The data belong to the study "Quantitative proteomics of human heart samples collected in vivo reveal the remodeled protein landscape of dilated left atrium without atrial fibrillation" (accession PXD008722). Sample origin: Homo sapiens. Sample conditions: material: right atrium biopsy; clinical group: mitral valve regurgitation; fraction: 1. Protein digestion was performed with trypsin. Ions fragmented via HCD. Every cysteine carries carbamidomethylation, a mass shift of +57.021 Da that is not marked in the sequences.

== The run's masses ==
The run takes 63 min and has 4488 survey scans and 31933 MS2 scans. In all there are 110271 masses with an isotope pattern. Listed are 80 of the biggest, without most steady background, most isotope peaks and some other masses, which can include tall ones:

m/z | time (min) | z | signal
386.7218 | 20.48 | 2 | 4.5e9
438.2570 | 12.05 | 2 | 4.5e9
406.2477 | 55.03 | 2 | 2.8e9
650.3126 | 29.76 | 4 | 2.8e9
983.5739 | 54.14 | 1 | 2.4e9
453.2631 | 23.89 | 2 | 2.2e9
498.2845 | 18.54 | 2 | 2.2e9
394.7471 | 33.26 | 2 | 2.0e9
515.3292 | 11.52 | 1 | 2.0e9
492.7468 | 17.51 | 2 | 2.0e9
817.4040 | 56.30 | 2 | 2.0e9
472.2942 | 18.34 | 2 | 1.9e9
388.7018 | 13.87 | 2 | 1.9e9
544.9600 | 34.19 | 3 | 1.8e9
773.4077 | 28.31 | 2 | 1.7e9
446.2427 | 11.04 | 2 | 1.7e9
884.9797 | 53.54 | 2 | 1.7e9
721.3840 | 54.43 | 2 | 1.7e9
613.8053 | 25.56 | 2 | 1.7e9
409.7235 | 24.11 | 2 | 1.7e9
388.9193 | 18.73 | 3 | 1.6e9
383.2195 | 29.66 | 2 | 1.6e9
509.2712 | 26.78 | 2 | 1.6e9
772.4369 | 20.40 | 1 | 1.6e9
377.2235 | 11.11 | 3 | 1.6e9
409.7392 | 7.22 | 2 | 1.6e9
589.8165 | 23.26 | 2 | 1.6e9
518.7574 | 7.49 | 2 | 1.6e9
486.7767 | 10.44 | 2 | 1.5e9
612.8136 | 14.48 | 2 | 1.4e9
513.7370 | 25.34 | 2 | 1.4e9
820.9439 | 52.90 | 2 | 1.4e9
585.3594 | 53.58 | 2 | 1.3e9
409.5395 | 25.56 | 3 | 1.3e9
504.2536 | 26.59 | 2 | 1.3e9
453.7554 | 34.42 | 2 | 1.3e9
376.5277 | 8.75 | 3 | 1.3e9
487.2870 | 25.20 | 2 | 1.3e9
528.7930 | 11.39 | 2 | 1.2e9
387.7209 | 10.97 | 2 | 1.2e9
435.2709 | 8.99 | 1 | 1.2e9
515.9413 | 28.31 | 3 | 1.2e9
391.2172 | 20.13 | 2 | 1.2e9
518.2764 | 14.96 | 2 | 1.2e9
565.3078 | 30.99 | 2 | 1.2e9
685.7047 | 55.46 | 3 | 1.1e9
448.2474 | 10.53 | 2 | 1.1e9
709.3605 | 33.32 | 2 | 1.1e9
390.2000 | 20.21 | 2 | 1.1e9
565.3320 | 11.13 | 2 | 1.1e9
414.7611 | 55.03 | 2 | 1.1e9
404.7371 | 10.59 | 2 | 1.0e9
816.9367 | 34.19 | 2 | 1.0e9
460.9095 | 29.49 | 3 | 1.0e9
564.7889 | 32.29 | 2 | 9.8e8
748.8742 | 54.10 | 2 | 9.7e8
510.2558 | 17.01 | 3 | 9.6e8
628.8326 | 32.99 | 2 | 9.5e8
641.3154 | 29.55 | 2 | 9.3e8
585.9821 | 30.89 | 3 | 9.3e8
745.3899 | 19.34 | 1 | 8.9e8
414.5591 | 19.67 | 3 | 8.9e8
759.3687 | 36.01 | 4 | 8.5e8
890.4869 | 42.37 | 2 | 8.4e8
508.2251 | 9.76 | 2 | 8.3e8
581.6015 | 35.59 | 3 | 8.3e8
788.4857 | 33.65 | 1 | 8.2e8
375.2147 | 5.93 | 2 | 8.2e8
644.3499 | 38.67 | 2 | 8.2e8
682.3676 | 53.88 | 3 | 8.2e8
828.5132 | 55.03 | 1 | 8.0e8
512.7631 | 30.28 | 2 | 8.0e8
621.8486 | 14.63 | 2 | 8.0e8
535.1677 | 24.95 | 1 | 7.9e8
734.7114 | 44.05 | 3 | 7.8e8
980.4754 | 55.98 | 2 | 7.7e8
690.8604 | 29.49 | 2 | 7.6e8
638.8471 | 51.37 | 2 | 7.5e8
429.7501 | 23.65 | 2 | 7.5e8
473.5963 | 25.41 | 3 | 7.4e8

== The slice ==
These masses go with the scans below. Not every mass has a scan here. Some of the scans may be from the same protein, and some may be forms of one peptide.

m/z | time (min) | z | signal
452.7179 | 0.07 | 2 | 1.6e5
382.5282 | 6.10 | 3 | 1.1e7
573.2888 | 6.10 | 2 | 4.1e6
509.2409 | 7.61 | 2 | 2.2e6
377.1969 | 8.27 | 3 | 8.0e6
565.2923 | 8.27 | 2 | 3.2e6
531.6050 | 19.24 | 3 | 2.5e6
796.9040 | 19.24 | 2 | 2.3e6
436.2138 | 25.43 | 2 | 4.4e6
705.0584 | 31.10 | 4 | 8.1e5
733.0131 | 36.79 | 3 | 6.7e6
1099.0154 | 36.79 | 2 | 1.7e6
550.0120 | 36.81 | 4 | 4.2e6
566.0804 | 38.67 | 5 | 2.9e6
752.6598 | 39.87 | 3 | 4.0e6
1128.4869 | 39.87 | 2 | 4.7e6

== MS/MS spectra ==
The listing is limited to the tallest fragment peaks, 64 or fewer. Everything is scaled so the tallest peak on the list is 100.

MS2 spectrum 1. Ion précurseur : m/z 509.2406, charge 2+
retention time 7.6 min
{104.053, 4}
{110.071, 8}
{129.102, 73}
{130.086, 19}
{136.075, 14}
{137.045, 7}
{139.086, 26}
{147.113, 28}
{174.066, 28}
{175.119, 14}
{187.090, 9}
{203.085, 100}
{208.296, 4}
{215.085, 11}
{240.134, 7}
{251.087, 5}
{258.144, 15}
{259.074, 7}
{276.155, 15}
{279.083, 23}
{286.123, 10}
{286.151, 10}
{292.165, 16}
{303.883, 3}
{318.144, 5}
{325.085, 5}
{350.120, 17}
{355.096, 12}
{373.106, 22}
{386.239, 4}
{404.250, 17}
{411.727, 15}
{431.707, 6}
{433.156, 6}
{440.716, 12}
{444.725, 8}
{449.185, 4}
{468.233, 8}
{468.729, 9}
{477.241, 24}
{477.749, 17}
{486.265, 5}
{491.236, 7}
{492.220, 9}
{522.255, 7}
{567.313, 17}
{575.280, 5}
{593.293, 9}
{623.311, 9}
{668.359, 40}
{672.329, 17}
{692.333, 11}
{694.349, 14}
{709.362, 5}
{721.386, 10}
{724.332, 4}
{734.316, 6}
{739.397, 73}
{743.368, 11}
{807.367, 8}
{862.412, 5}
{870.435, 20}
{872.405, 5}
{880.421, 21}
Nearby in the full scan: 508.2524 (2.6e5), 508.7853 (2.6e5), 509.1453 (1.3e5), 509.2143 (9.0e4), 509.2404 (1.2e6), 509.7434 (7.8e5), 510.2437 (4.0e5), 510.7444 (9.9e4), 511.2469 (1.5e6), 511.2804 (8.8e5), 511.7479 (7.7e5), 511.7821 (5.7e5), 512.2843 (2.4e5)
Leading candidate: M(+15.99)MATYKEK - strong, 95%
From: Succinate dehydrogenase [ubiquinone] iron-sulfur subunit, mitochondrial (SDHB, P21912)
Annotated peaks: 104.053 = M immonium, 129.102 = y1-H2O, 130.086 = y1-NH3, 136.075 = Y immonium, 147.113 = y1, 215.085 = b2-CH4SO, 251.087 = a2, 258.144 = y2-H2O, 276.155 = y2, 279.083 = b2, 286.123 = b3-CH4SO, 350.120 = b3, 386.239 = y3-H2O, 404.250 = y3, 433.156 = b4-H2O, 477.241 = p-CH4SO²⁺, 522.255 = internal TYKE, 567.313 = y4, 668.359 = y5, 721.386 = y6-H2O, 739.397 = y6, 807.367 = b7-CH4SO, 870.435 = y7

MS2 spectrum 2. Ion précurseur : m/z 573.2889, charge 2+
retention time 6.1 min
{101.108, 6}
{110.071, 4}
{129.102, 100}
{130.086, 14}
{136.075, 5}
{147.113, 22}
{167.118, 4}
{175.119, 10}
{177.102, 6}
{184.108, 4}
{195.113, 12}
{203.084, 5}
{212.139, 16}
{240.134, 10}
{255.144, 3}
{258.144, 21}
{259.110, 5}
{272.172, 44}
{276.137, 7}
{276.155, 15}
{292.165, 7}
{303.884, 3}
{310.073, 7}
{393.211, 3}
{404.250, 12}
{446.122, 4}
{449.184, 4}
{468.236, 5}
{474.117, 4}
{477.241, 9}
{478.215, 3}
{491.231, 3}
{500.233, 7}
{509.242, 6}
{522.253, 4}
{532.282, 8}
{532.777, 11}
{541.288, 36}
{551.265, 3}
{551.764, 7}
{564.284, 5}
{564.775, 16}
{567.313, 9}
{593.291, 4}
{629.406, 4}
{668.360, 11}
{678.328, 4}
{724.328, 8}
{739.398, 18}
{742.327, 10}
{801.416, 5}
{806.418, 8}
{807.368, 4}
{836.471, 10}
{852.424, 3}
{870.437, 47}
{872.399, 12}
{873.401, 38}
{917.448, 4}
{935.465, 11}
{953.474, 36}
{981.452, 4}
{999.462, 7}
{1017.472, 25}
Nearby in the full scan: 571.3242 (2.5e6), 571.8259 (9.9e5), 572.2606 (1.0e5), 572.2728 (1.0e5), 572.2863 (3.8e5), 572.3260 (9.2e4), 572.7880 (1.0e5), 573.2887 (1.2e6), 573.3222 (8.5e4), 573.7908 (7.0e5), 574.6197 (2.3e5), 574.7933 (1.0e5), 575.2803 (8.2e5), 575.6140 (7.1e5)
Compared with scan 1, this peptide measures about 128.10 Da heavier. The peaks in common include scan 1's y1, y2, y3, y4, y5 and y6. Moved by the same mass: that scan's b3 to 478.215 (b4 here).
Leading candidate: KM(+15.99)MATYKEK - very strong, 99%
From: Succinate dehydrogenase [ubiquinone] iron-sulfur subunit, mitochondrial (SDHB, P21912)
Annotated peaks: 101.108 = a1, 129.102 = y1-H2O, 130.086 = y1-NH3, 136.075 = Y immonium, 147.113 = y1, 212.139 = b2-CH4SO, 258.144 = y2-H2O, 259.110 = b2-NH3, 276.137 = b2, 276.155 = y2, 393.211 = internal TYK, 404.250 = y3, 477.241 = y8-CH4SO²⁺, 478.215 = b4, 491.231 = b8-H2O²⁺, 500.233 = b8²⁺, 509.242 = y8²⁺, 522.253 = internal TYKE, 541.288 = p-CH4SO²⁺, 564.284 = p-H2O²⁺, 564.775 = p-NH3²⁺, 567.313 = y4, 668.360 = y5, 678.328 = b6-CH4SO, 739.398 = y6, 742.327 = b6, 806.418 = b7-CH4SO, 935.465 = b8-CH4SO, 953.474 = y8-CH4SO, 981.452 = b8-H2O, 999.462 = b8, 1017.472 = y8

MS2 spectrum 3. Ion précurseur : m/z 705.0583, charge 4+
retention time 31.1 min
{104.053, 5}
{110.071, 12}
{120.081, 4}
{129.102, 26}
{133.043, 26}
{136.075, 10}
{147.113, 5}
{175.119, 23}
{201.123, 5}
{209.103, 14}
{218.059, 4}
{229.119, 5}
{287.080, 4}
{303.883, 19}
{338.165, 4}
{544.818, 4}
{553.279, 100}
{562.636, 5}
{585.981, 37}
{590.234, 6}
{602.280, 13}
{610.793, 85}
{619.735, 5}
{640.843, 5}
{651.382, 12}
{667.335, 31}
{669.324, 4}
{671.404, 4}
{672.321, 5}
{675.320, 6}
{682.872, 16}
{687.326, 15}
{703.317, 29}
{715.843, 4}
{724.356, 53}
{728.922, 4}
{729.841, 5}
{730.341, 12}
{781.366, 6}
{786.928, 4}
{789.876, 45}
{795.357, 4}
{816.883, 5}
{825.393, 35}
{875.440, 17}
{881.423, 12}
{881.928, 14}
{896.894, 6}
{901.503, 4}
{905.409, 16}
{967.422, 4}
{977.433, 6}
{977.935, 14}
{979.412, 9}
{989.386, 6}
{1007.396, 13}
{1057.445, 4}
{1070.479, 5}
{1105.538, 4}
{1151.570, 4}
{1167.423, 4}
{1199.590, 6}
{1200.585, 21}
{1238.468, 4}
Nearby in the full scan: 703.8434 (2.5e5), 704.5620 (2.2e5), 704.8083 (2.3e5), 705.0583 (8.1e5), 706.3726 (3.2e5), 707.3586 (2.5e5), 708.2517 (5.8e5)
Leading candidate: SCREGICGSCAMNIN(+0.98)GGNTLACTRR selected as M+1 - moderate, 80%
From: Succinate dehydrogenase [ubiquinone] iron-sulfur subunit, mitochondrial (SDHB, P21912), if the peptide is right
Annotated peaks: 104.053 = M immonium, 133.043 = C(cam) immonium, 175.119 = y1, 201.123 = internal IN(+0.98)-CO, 218.059 = internal CG, 229.119 = internal IN(+0.98), 553.279 = y10²⁺, 590.234 = b5, 602.280 = y11-NH3²⁺, 610.793 = y11²⁺, 619.735 = b11²⁺, 667.335 = y12²⁺, 675.320 = a6, 703.317 = b6, 715.843 = y13-NH3²⁺, 724.356 = y13²⁺, 781.366 = y14-NH3²⁺, 789.876 = y14²⁺, 816.883 = y15-NH3²⁺, 825.393 = y15²⁺, 896.894 = y16-NH3²⁺, 905.409 = y16²⁺, 977.433 = y18²⁺, 977.935 = y18²⁺ 13C, 979.412 = a9, 989.386 = b9-H2O, 1007.396 = b9, 1057.445 = y19²⁺, 1167.423 = b10, 1238.468 = b11

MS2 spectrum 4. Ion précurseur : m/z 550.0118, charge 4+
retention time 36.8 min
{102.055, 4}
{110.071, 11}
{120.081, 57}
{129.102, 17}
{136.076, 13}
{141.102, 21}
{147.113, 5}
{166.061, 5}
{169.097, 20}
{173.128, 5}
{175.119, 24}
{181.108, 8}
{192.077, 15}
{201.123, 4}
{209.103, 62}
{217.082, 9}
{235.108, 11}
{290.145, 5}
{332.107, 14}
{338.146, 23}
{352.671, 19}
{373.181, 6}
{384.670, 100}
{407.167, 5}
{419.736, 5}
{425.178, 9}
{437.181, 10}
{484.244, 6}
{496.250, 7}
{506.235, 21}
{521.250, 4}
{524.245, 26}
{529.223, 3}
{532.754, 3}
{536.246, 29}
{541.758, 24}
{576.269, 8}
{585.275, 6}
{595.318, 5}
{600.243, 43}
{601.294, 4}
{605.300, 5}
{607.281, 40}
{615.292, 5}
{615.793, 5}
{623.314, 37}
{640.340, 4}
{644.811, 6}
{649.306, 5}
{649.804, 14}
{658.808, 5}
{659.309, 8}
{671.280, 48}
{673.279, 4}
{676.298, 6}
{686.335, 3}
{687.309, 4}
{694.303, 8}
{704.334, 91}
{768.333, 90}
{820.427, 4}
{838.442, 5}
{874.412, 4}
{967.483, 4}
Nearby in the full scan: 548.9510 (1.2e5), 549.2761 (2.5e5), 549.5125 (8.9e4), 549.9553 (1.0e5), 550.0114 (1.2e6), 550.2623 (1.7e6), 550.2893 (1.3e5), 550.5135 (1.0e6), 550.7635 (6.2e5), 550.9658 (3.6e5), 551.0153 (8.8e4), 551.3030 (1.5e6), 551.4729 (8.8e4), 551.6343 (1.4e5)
Leading candidate: AHESVVKSEDFSLPAYM(+15.99)DR - very strong, 99%
From: Cytochrome c oxidase subunit 4 isoform 1, mitochondrial (COX4I1, P13073)
Annotated peaks: 102.055 = E immonium, 110.071 = H immonium, 120.081 = F immonium, 136.076 = Y immonium, 141.102 = internal PA-CO, 169.097 = internal PA, 173.128 = internal SL-CO, 175.119 = y1, 181.108 = a2, 201.123 = internal SL, 209.103 = b2, 217.082 = internal ES, 235.108 = internal FS, 290.145 = y2, 332.107 = internal SED, 338.146 = b3, 352.671 = y6-CH4SO²⁺, 373.181 = y3-CH4SO, 384.670 = y6²⁺, 407.167 = b4-H2O, 425.178 = b4, 437.181 = y3, 484.244 = b9²⁺, 496.250 = a5, 506.235 = b5-H2O, 524.245 = b5, 532.754 = b10-H2O²⁺, 536.246 = y4-CH4SO, 541.758 = b10²⁺, 595.318 = a6, 600.243 = y4, 605.300 = b6-H2O, 607.281 = y5-CH4SO, 615.292 = b11²⁺, 615.793 = b11²⁺ 13C, 623.314 = b6, 649.804 = b12-H2O²⁺, 658.808 = b12²⁺, 671.280 = y5, 704.334 = y6-CH4SO, 768.333 = y6, 820.427 = b8-H2O, 838.442 = b8, 967.483 = b9

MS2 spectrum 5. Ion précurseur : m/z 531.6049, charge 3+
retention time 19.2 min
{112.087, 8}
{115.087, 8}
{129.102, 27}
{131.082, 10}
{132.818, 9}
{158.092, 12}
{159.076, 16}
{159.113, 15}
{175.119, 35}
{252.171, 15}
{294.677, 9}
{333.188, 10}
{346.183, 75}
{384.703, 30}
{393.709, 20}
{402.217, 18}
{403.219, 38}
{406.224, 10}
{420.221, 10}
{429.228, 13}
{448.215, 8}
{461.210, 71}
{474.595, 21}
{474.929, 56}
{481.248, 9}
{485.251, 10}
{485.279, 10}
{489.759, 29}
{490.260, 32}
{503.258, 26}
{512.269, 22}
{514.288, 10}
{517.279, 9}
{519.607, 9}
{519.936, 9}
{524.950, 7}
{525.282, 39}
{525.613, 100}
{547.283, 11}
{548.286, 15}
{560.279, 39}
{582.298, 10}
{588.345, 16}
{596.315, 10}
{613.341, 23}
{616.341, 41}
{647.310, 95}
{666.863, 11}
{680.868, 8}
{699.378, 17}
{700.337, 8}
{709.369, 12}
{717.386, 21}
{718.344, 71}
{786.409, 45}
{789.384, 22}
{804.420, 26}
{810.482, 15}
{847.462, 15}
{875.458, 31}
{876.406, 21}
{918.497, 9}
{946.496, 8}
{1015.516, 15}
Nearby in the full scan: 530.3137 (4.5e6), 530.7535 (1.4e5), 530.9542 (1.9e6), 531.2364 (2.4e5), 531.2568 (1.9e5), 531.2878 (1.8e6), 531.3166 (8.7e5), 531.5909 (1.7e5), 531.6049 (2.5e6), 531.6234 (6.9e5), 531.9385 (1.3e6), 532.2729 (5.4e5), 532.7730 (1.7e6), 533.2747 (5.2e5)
Leading candidate: SRTASLTSAASVDGNR - very strong, 99%
From: Protein NDRG2 (NDRG2, Q9UN36)
Annotated peaks: 112.087 = R-NH3 immonium, 131.082 = internal AS-CO, 158.092 = y1-NH3, 159.076 = internal AS, 175.119 = y1, 346.183 = y3, 393.709 = b8-H2O²⁺, 429.228 = b9-H2O²⁺, 461.210 = y4, 485.251 = b5-H2O, 503.258 = b5, 560.279 = y5, 588.345 = a6, 616.341 = b6, 647.310 = y6, 699.378 = b7-H2O, 700.337 = y7-H2O, 717.386 = b7, 718.344 = y7, 786.409 = b8-H2O, 789.384 = y8, 804.420 = b8, 847.462 = a9, 875.458 = b9, 918.497 = a10, 946.496 = b10, 1015.516 = b11-H2O

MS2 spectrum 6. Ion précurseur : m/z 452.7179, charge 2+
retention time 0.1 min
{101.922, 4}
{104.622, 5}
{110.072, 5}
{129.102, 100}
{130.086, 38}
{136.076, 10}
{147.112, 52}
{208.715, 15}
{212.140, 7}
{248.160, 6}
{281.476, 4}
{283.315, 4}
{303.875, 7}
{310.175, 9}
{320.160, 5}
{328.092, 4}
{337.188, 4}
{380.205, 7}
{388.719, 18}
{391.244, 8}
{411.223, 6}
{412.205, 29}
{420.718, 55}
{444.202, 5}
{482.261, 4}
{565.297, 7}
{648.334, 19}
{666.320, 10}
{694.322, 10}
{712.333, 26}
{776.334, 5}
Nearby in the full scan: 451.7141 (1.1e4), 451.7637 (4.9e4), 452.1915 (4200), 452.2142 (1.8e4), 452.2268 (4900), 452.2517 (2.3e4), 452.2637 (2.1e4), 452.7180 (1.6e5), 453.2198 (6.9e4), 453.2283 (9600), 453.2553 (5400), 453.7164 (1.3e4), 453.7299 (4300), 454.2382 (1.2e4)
Leading candidate: KM(+15.99)M(+15.99)ATYK - very strong, 99%
From: Succinate dehydrogenase [ubiquinone] iron-sulfur subunit, mitochondrial (SDHB, P21912)
Annotated peaks: 129.102 = y1-H2O, 130.086 = y1-NH3, 136.076 = Y immonium, 147.112 = y1, 212.140 = b2-CH4SO, 310.175 = y2, 411.223 = y3, 420.718 = p-CH4SO²⁺, 444.202 = p-NH3²⁺, 482.261 = y4, 565.297 = y5-CH4SO, 694.322 = b6-CH4SO, 712.333 = y6-CH4SO, 776.334 = y6

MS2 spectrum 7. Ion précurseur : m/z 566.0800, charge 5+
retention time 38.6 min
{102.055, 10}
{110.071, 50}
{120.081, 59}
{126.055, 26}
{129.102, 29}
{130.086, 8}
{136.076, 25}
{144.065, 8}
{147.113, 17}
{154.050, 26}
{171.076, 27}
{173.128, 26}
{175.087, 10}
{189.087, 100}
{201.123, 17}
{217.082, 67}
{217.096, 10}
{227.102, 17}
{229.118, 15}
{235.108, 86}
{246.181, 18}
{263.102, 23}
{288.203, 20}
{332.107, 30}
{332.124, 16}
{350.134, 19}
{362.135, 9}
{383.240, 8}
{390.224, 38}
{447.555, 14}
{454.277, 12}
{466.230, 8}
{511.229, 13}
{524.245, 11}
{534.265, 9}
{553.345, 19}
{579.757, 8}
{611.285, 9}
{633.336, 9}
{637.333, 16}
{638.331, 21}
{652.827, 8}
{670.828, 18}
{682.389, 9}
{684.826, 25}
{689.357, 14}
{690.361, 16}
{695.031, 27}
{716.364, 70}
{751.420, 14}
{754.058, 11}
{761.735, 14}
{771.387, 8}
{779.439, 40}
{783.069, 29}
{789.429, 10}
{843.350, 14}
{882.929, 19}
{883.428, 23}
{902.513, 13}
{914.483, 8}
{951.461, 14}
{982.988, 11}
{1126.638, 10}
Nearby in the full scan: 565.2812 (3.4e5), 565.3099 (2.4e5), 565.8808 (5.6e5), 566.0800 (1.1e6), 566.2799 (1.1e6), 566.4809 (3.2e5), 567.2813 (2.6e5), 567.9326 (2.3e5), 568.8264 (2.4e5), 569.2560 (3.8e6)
Leading candidate: SEDFSLPAYM(+15.99)DRRDHPLPEVAHVK selected as M+1 - strong, 90%
From: Cytochrome c oxidase subunit 4 isoform 1, mitochondrial (COX4I1, P13073)
Annotated peaks: 102.055 = E immonium, 110.071 = H immonium, 120.081 = F immonium, 129.102 = y1-H2O, 130.086 = y1-NH3, 136.076 = Y immonium, 147.113 = y1, 173.128 = internal SL-CO, 189.087 = a2, 201.123 = internal SL, 217.082 = b2, 217.096 = internal FS-H2O, 227.102 = internal PE, 229.118 = internal EV, 235.108 = internal FS, 246.181 = y2, 263.102 = internal DF, 332.107 = b3, 332.124 = internal DFS-H2O, 350.134 = internal DFS, 383.240 = y3, 390.224 = y7²⁺, 454.277 = y4, 534.265 = internal PEVAH, 553.345 = y5, 633.336 = internal PEVAHV, 682.389 = y6, 716.364 = y18³⁺, 754.058 = y19³⁺, 779.439 = y7, 783.069 = y20³⁺, 1126.638 = y10

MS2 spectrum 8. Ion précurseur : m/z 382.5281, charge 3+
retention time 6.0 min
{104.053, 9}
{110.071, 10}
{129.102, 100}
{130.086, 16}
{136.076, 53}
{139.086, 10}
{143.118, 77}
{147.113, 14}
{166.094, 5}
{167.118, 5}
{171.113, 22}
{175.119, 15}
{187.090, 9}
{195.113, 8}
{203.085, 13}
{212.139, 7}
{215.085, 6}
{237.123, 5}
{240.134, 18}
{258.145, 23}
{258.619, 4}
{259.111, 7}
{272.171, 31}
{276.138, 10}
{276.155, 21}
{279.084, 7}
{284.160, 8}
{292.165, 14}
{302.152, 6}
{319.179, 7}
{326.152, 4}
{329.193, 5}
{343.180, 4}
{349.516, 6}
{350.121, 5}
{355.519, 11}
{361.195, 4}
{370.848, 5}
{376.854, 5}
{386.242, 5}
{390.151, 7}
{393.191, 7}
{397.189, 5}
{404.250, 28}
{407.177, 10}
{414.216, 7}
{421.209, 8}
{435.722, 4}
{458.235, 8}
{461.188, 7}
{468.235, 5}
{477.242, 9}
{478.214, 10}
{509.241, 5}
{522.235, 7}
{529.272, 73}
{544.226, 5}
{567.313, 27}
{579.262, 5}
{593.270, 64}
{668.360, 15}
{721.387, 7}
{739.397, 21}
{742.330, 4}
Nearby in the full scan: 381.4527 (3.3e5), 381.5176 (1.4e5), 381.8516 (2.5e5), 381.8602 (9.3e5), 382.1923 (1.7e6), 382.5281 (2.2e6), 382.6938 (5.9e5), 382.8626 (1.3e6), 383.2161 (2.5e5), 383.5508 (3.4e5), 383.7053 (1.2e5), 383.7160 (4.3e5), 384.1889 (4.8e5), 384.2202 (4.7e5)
The same neutral mass as scan 2, in a different charge state and at about the same time. The peaks in common include scan 2's b6, y1, y2, y3, y4, y5, y6 and y8²⁺.
Leading candidate: KM(+15.99)MATYKEK - very strong, 99%
From: Succinate dehydrogenase [ubiquinone] iron-sulfur subunit, mitochondrial (SDHB, P21912)
Annotated peaks: 104.053 = M immonium, 129.102 = y1-H2O, 130.086 = y1-NH3, 136.076 = Y immonium, 147.113 = y1, 212.139 = b2-CH4SO, 258.145 = y2-H2O, 259.111 = b2-NH3, 276.138 = b2, 276.155 = y2, 284.160 = y4²⁺, 343.180 = b3-CH4SO, 350.121 = internal M(+15.99)MA, 361.195 = y6-H2O²⁺, 376.854 = p-NH3³⁺, 386.242 = y3-H2O, 390.151 = b3-NH3, 404.250 = y3, 407.177 = b3, 414.216 = b4-CH4SO, 421.209 = internal YKE, 461.188 = b4-NH3, 477.242 = y8-CH4SO²⁺, 478.214 = b4, 509.241 = y8²⁺, 567.313 = y4, 579.262 = b5, 668.360 = y5, 721.387 = y6-H2O, 739.397 = y6, 742.330 = b6

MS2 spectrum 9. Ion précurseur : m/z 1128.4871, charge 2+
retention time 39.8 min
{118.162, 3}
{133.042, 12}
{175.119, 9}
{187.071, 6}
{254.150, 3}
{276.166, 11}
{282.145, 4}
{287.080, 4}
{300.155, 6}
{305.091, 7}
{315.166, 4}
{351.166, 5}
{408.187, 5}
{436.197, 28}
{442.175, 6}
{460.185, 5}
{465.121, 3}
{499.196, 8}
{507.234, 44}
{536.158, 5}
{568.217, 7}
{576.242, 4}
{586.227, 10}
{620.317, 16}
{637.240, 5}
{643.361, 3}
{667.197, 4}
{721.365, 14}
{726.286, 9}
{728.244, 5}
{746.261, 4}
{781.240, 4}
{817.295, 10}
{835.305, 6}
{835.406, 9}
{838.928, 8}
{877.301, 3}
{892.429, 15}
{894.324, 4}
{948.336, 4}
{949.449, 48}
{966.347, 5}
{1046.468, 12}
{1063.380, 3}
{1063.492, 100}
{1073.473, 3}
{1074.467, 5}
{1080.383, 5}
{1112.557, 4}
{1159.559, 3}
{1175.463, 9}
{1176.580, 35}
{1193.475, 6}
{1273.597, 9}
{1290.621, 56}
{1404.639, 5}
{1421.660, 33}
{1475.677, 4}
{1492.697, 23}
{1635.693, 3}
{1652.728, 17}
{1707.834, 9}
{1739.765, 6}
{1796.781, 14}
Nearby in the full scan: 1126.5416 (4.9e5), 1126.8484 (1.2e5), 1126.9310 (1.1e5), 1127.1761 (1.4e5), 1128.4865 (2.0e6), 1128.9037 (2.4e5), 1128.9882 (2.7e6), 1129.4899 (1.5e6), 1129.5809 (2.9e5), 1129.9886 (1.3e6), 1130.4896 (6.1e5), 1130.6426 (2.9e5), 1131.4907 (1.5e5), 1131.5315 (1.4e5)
Leading candidate: EGICGSCAMNINGGNTLACTR - very strong, 99%
From: Succinate dehydrogenase [ubiquinone] iron-sulfur subunit, mitochondrial (SDHB, P21912)
Annotated peaks: 133.042 = C(cam) immonium, 175.119 = y1, 187.071 = b2, 276.166 = y2, 282.145 = b3-H2O, 287.080 = internal CGS-H2O, 300.155 = b3, 305.091 = internal CGS, 436.197 = y3, 442.175 = b4-H2O, 460.185 = b4, 465.121 = internal CGSC, 499.196 = b5-H2O, 507.234 = y4, 586.227 = b6-H2O, 620.317 = y5, 721.365 = y6, 746.261 = b7-H2O, 817.295 = b8-H2O, 835.305 = b8, 835.406 = y7, 892.429 = y8, 948.336 = b9-H2O, 949.449 = y9, 966.347 = b9, 1046.468 = y10-NH3, 1063.492 = y10, 1080.383 = b10, 1159.559 = y11-NH3, 1175.463 = b11-H2O, 1176.580 = y11, 1193.475 = b11, 1273.597 = y12-NH3, 1290.621 = y12, 1404.639 = y13-NH3, 1421.660 = y13, 1475.677 = y14-NH3, 1492.697 = y14, 1635.693 = y15-NH3, 1652.728 = y15, 1739.765 = y16, 1796.781 = y17

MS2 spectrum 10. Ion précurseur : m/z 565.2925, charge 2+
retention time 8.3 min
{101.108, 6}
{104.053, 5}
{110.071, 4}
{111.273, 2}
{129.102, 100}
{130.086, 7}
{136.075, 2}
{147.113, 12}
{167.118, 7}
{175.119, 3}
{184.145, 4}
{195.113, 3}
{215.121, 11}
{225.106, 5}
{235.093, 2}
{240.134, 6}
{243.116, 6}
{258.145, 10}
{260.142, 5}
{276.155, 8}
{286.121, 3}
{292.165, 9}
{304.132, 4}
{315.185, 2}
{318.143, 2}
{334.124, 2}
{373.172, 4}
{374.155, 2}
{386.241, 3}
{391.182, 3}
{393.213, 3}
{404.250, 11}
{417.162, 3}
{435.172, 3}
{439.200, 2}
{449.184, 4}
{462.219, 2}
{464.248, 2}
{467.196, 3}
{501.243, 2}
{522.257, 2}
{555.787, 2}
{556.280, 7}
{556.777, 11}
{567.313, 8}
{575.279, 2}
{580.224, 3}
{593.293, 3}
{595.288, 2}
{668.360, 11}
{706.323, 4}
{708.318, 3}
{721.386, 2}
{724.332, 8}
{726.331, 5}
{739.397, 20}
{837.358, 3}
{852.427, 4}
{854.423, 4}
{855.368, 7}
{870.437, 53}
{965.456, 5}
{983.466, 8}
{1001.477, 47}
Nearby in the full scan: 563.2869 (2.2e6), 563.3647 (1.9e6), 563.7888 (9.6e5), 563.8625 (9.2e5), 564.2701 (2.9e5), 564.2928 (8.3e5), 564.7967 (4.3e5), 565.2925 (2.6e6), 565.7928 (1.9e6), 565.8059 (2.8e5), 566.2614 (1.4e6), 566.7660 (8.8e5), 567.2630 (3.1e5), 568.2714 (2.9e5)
Relative to scan 8, this peptide measures about 15.99 Da lighter. Shared peaks include that scan's y1, y2, y3, y4, y5 and y6. Moved by the same mass, divided by the ion's charge: scan 8's b2 to 260.142, b3 to 391.182, b4 to 462.219, b6 to 726.331, y8²⁺ to 501.243.
Leading candidate: KMMATYKEK - very strong, 99%
From: Succinate dehydrogenase [ubiquinone] iron-sulfur subunit, mitochondrial (SDHB, P21912)
Annotated peaks: 101.108 = a1, 104.053 = M immonium, 129.102 = y1-H2O, 130.086 = y1-NH3, 136.075 = Y immonium, 147.113 = y1, 243.116 = b2-NH3, 258.145 = y2-H2O, 260.142 = b2, 276.155 = y2, 286.121 = internal MAT-H2O, 292.165 = internal YK, 304.132 = internal MAT, 334.124 = internal MMA, 373.172 = b3-H2O, 374.155 = b3-NH3, 386.241 = y3-H2O, 391.182 = b3, 393.213 = internal TYK, 404.250 = y3, 435.172 = internal MMAT, 462.219 = b4, 464.248 = internal ATYK, 467.196 = internal MATY, 501.243 = y8²⁺, 522.257 = internal TYKE, 556.280 = p-H2O²⁺, 556.777 = p-NH3²⁺, 567.313 = y4, 668.360 = y5, 708.318 = b6-H2O, 721.386 = y6-H2O, 726.331 = b6, 739.397 = y6, 852.427 = y7-H2O, 854.423 = b7, 870.437 = y7, 965.456 = b8-H2O, 983.466 = b8, 1001.477 = y8

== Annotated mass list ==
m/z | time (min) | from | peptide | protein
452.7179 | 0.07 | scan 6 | KM(+15.99)M(+15.99)ATYK | SDHB
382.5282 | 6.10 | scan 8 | KM(+15.99)MATYKEK | SDHB
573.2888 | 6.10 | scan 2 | KM(+15.99)MATYKEK | SDHB
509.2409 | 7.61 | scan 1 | M(+15.99)MATYKEK | SDHB
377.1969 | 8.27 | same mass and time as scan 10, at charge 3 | KMMATYKEK | SDHB
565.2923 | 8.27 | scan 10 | KMMATYKEK | SDHB
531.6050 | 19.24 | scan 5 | SRTASLTSAASVDGNR | NDRG2
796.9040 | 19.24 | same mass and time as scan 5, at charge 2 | SRTASLTSAASVDGNR | NDRG2
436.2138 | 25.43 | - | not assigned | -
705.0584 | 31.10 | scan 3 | SCREGICGSCAMNIN(+0.98)GGNTLACTRR selected as M+1 (uncertain) | SDHB, if the peptide is right
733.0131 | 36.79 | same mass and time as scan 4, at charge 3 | AHESVVKSEDFSLPAYM(+15.99)DR | COX4I1
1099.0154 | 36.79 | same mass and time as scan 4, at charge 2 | AHESVVKSEDFSLPAYM(+15.99)DR | COX4I1
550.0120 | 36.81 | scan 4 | AHESVVKSEDFSLPAYM(+15.99)DR | COX4I1
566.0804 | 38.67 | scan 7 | SEDFSLPAYM(+15.99)DRRDHPLPEVAHVK selected as M+1 | COX4I1
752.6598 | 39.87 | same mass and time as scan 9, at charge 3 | EGICGSCAMNINGGNTLACTR | SDHB
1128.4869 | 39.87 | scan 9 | EGICGSCAMNINGGNTLACTR | SDHB

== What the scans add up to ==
- Scans 1, 2, 6, 8, 9 and 10: 4 peptides of Succinate dehydrogenase [ubiquinone] iron-sulfur subunit, mitochondrial (SDHB, P21912). These scans cover residues 95-115 and 268-276 of its 280 residues. Scan 3 may belong here too.
- Scans 4 and 7: 2 peptides of Cytochrome c oxidase subunit 4 isoform 1, mitochondrial (COX4I1, P13073). These scans cover residues 23-53 of its 169 residues.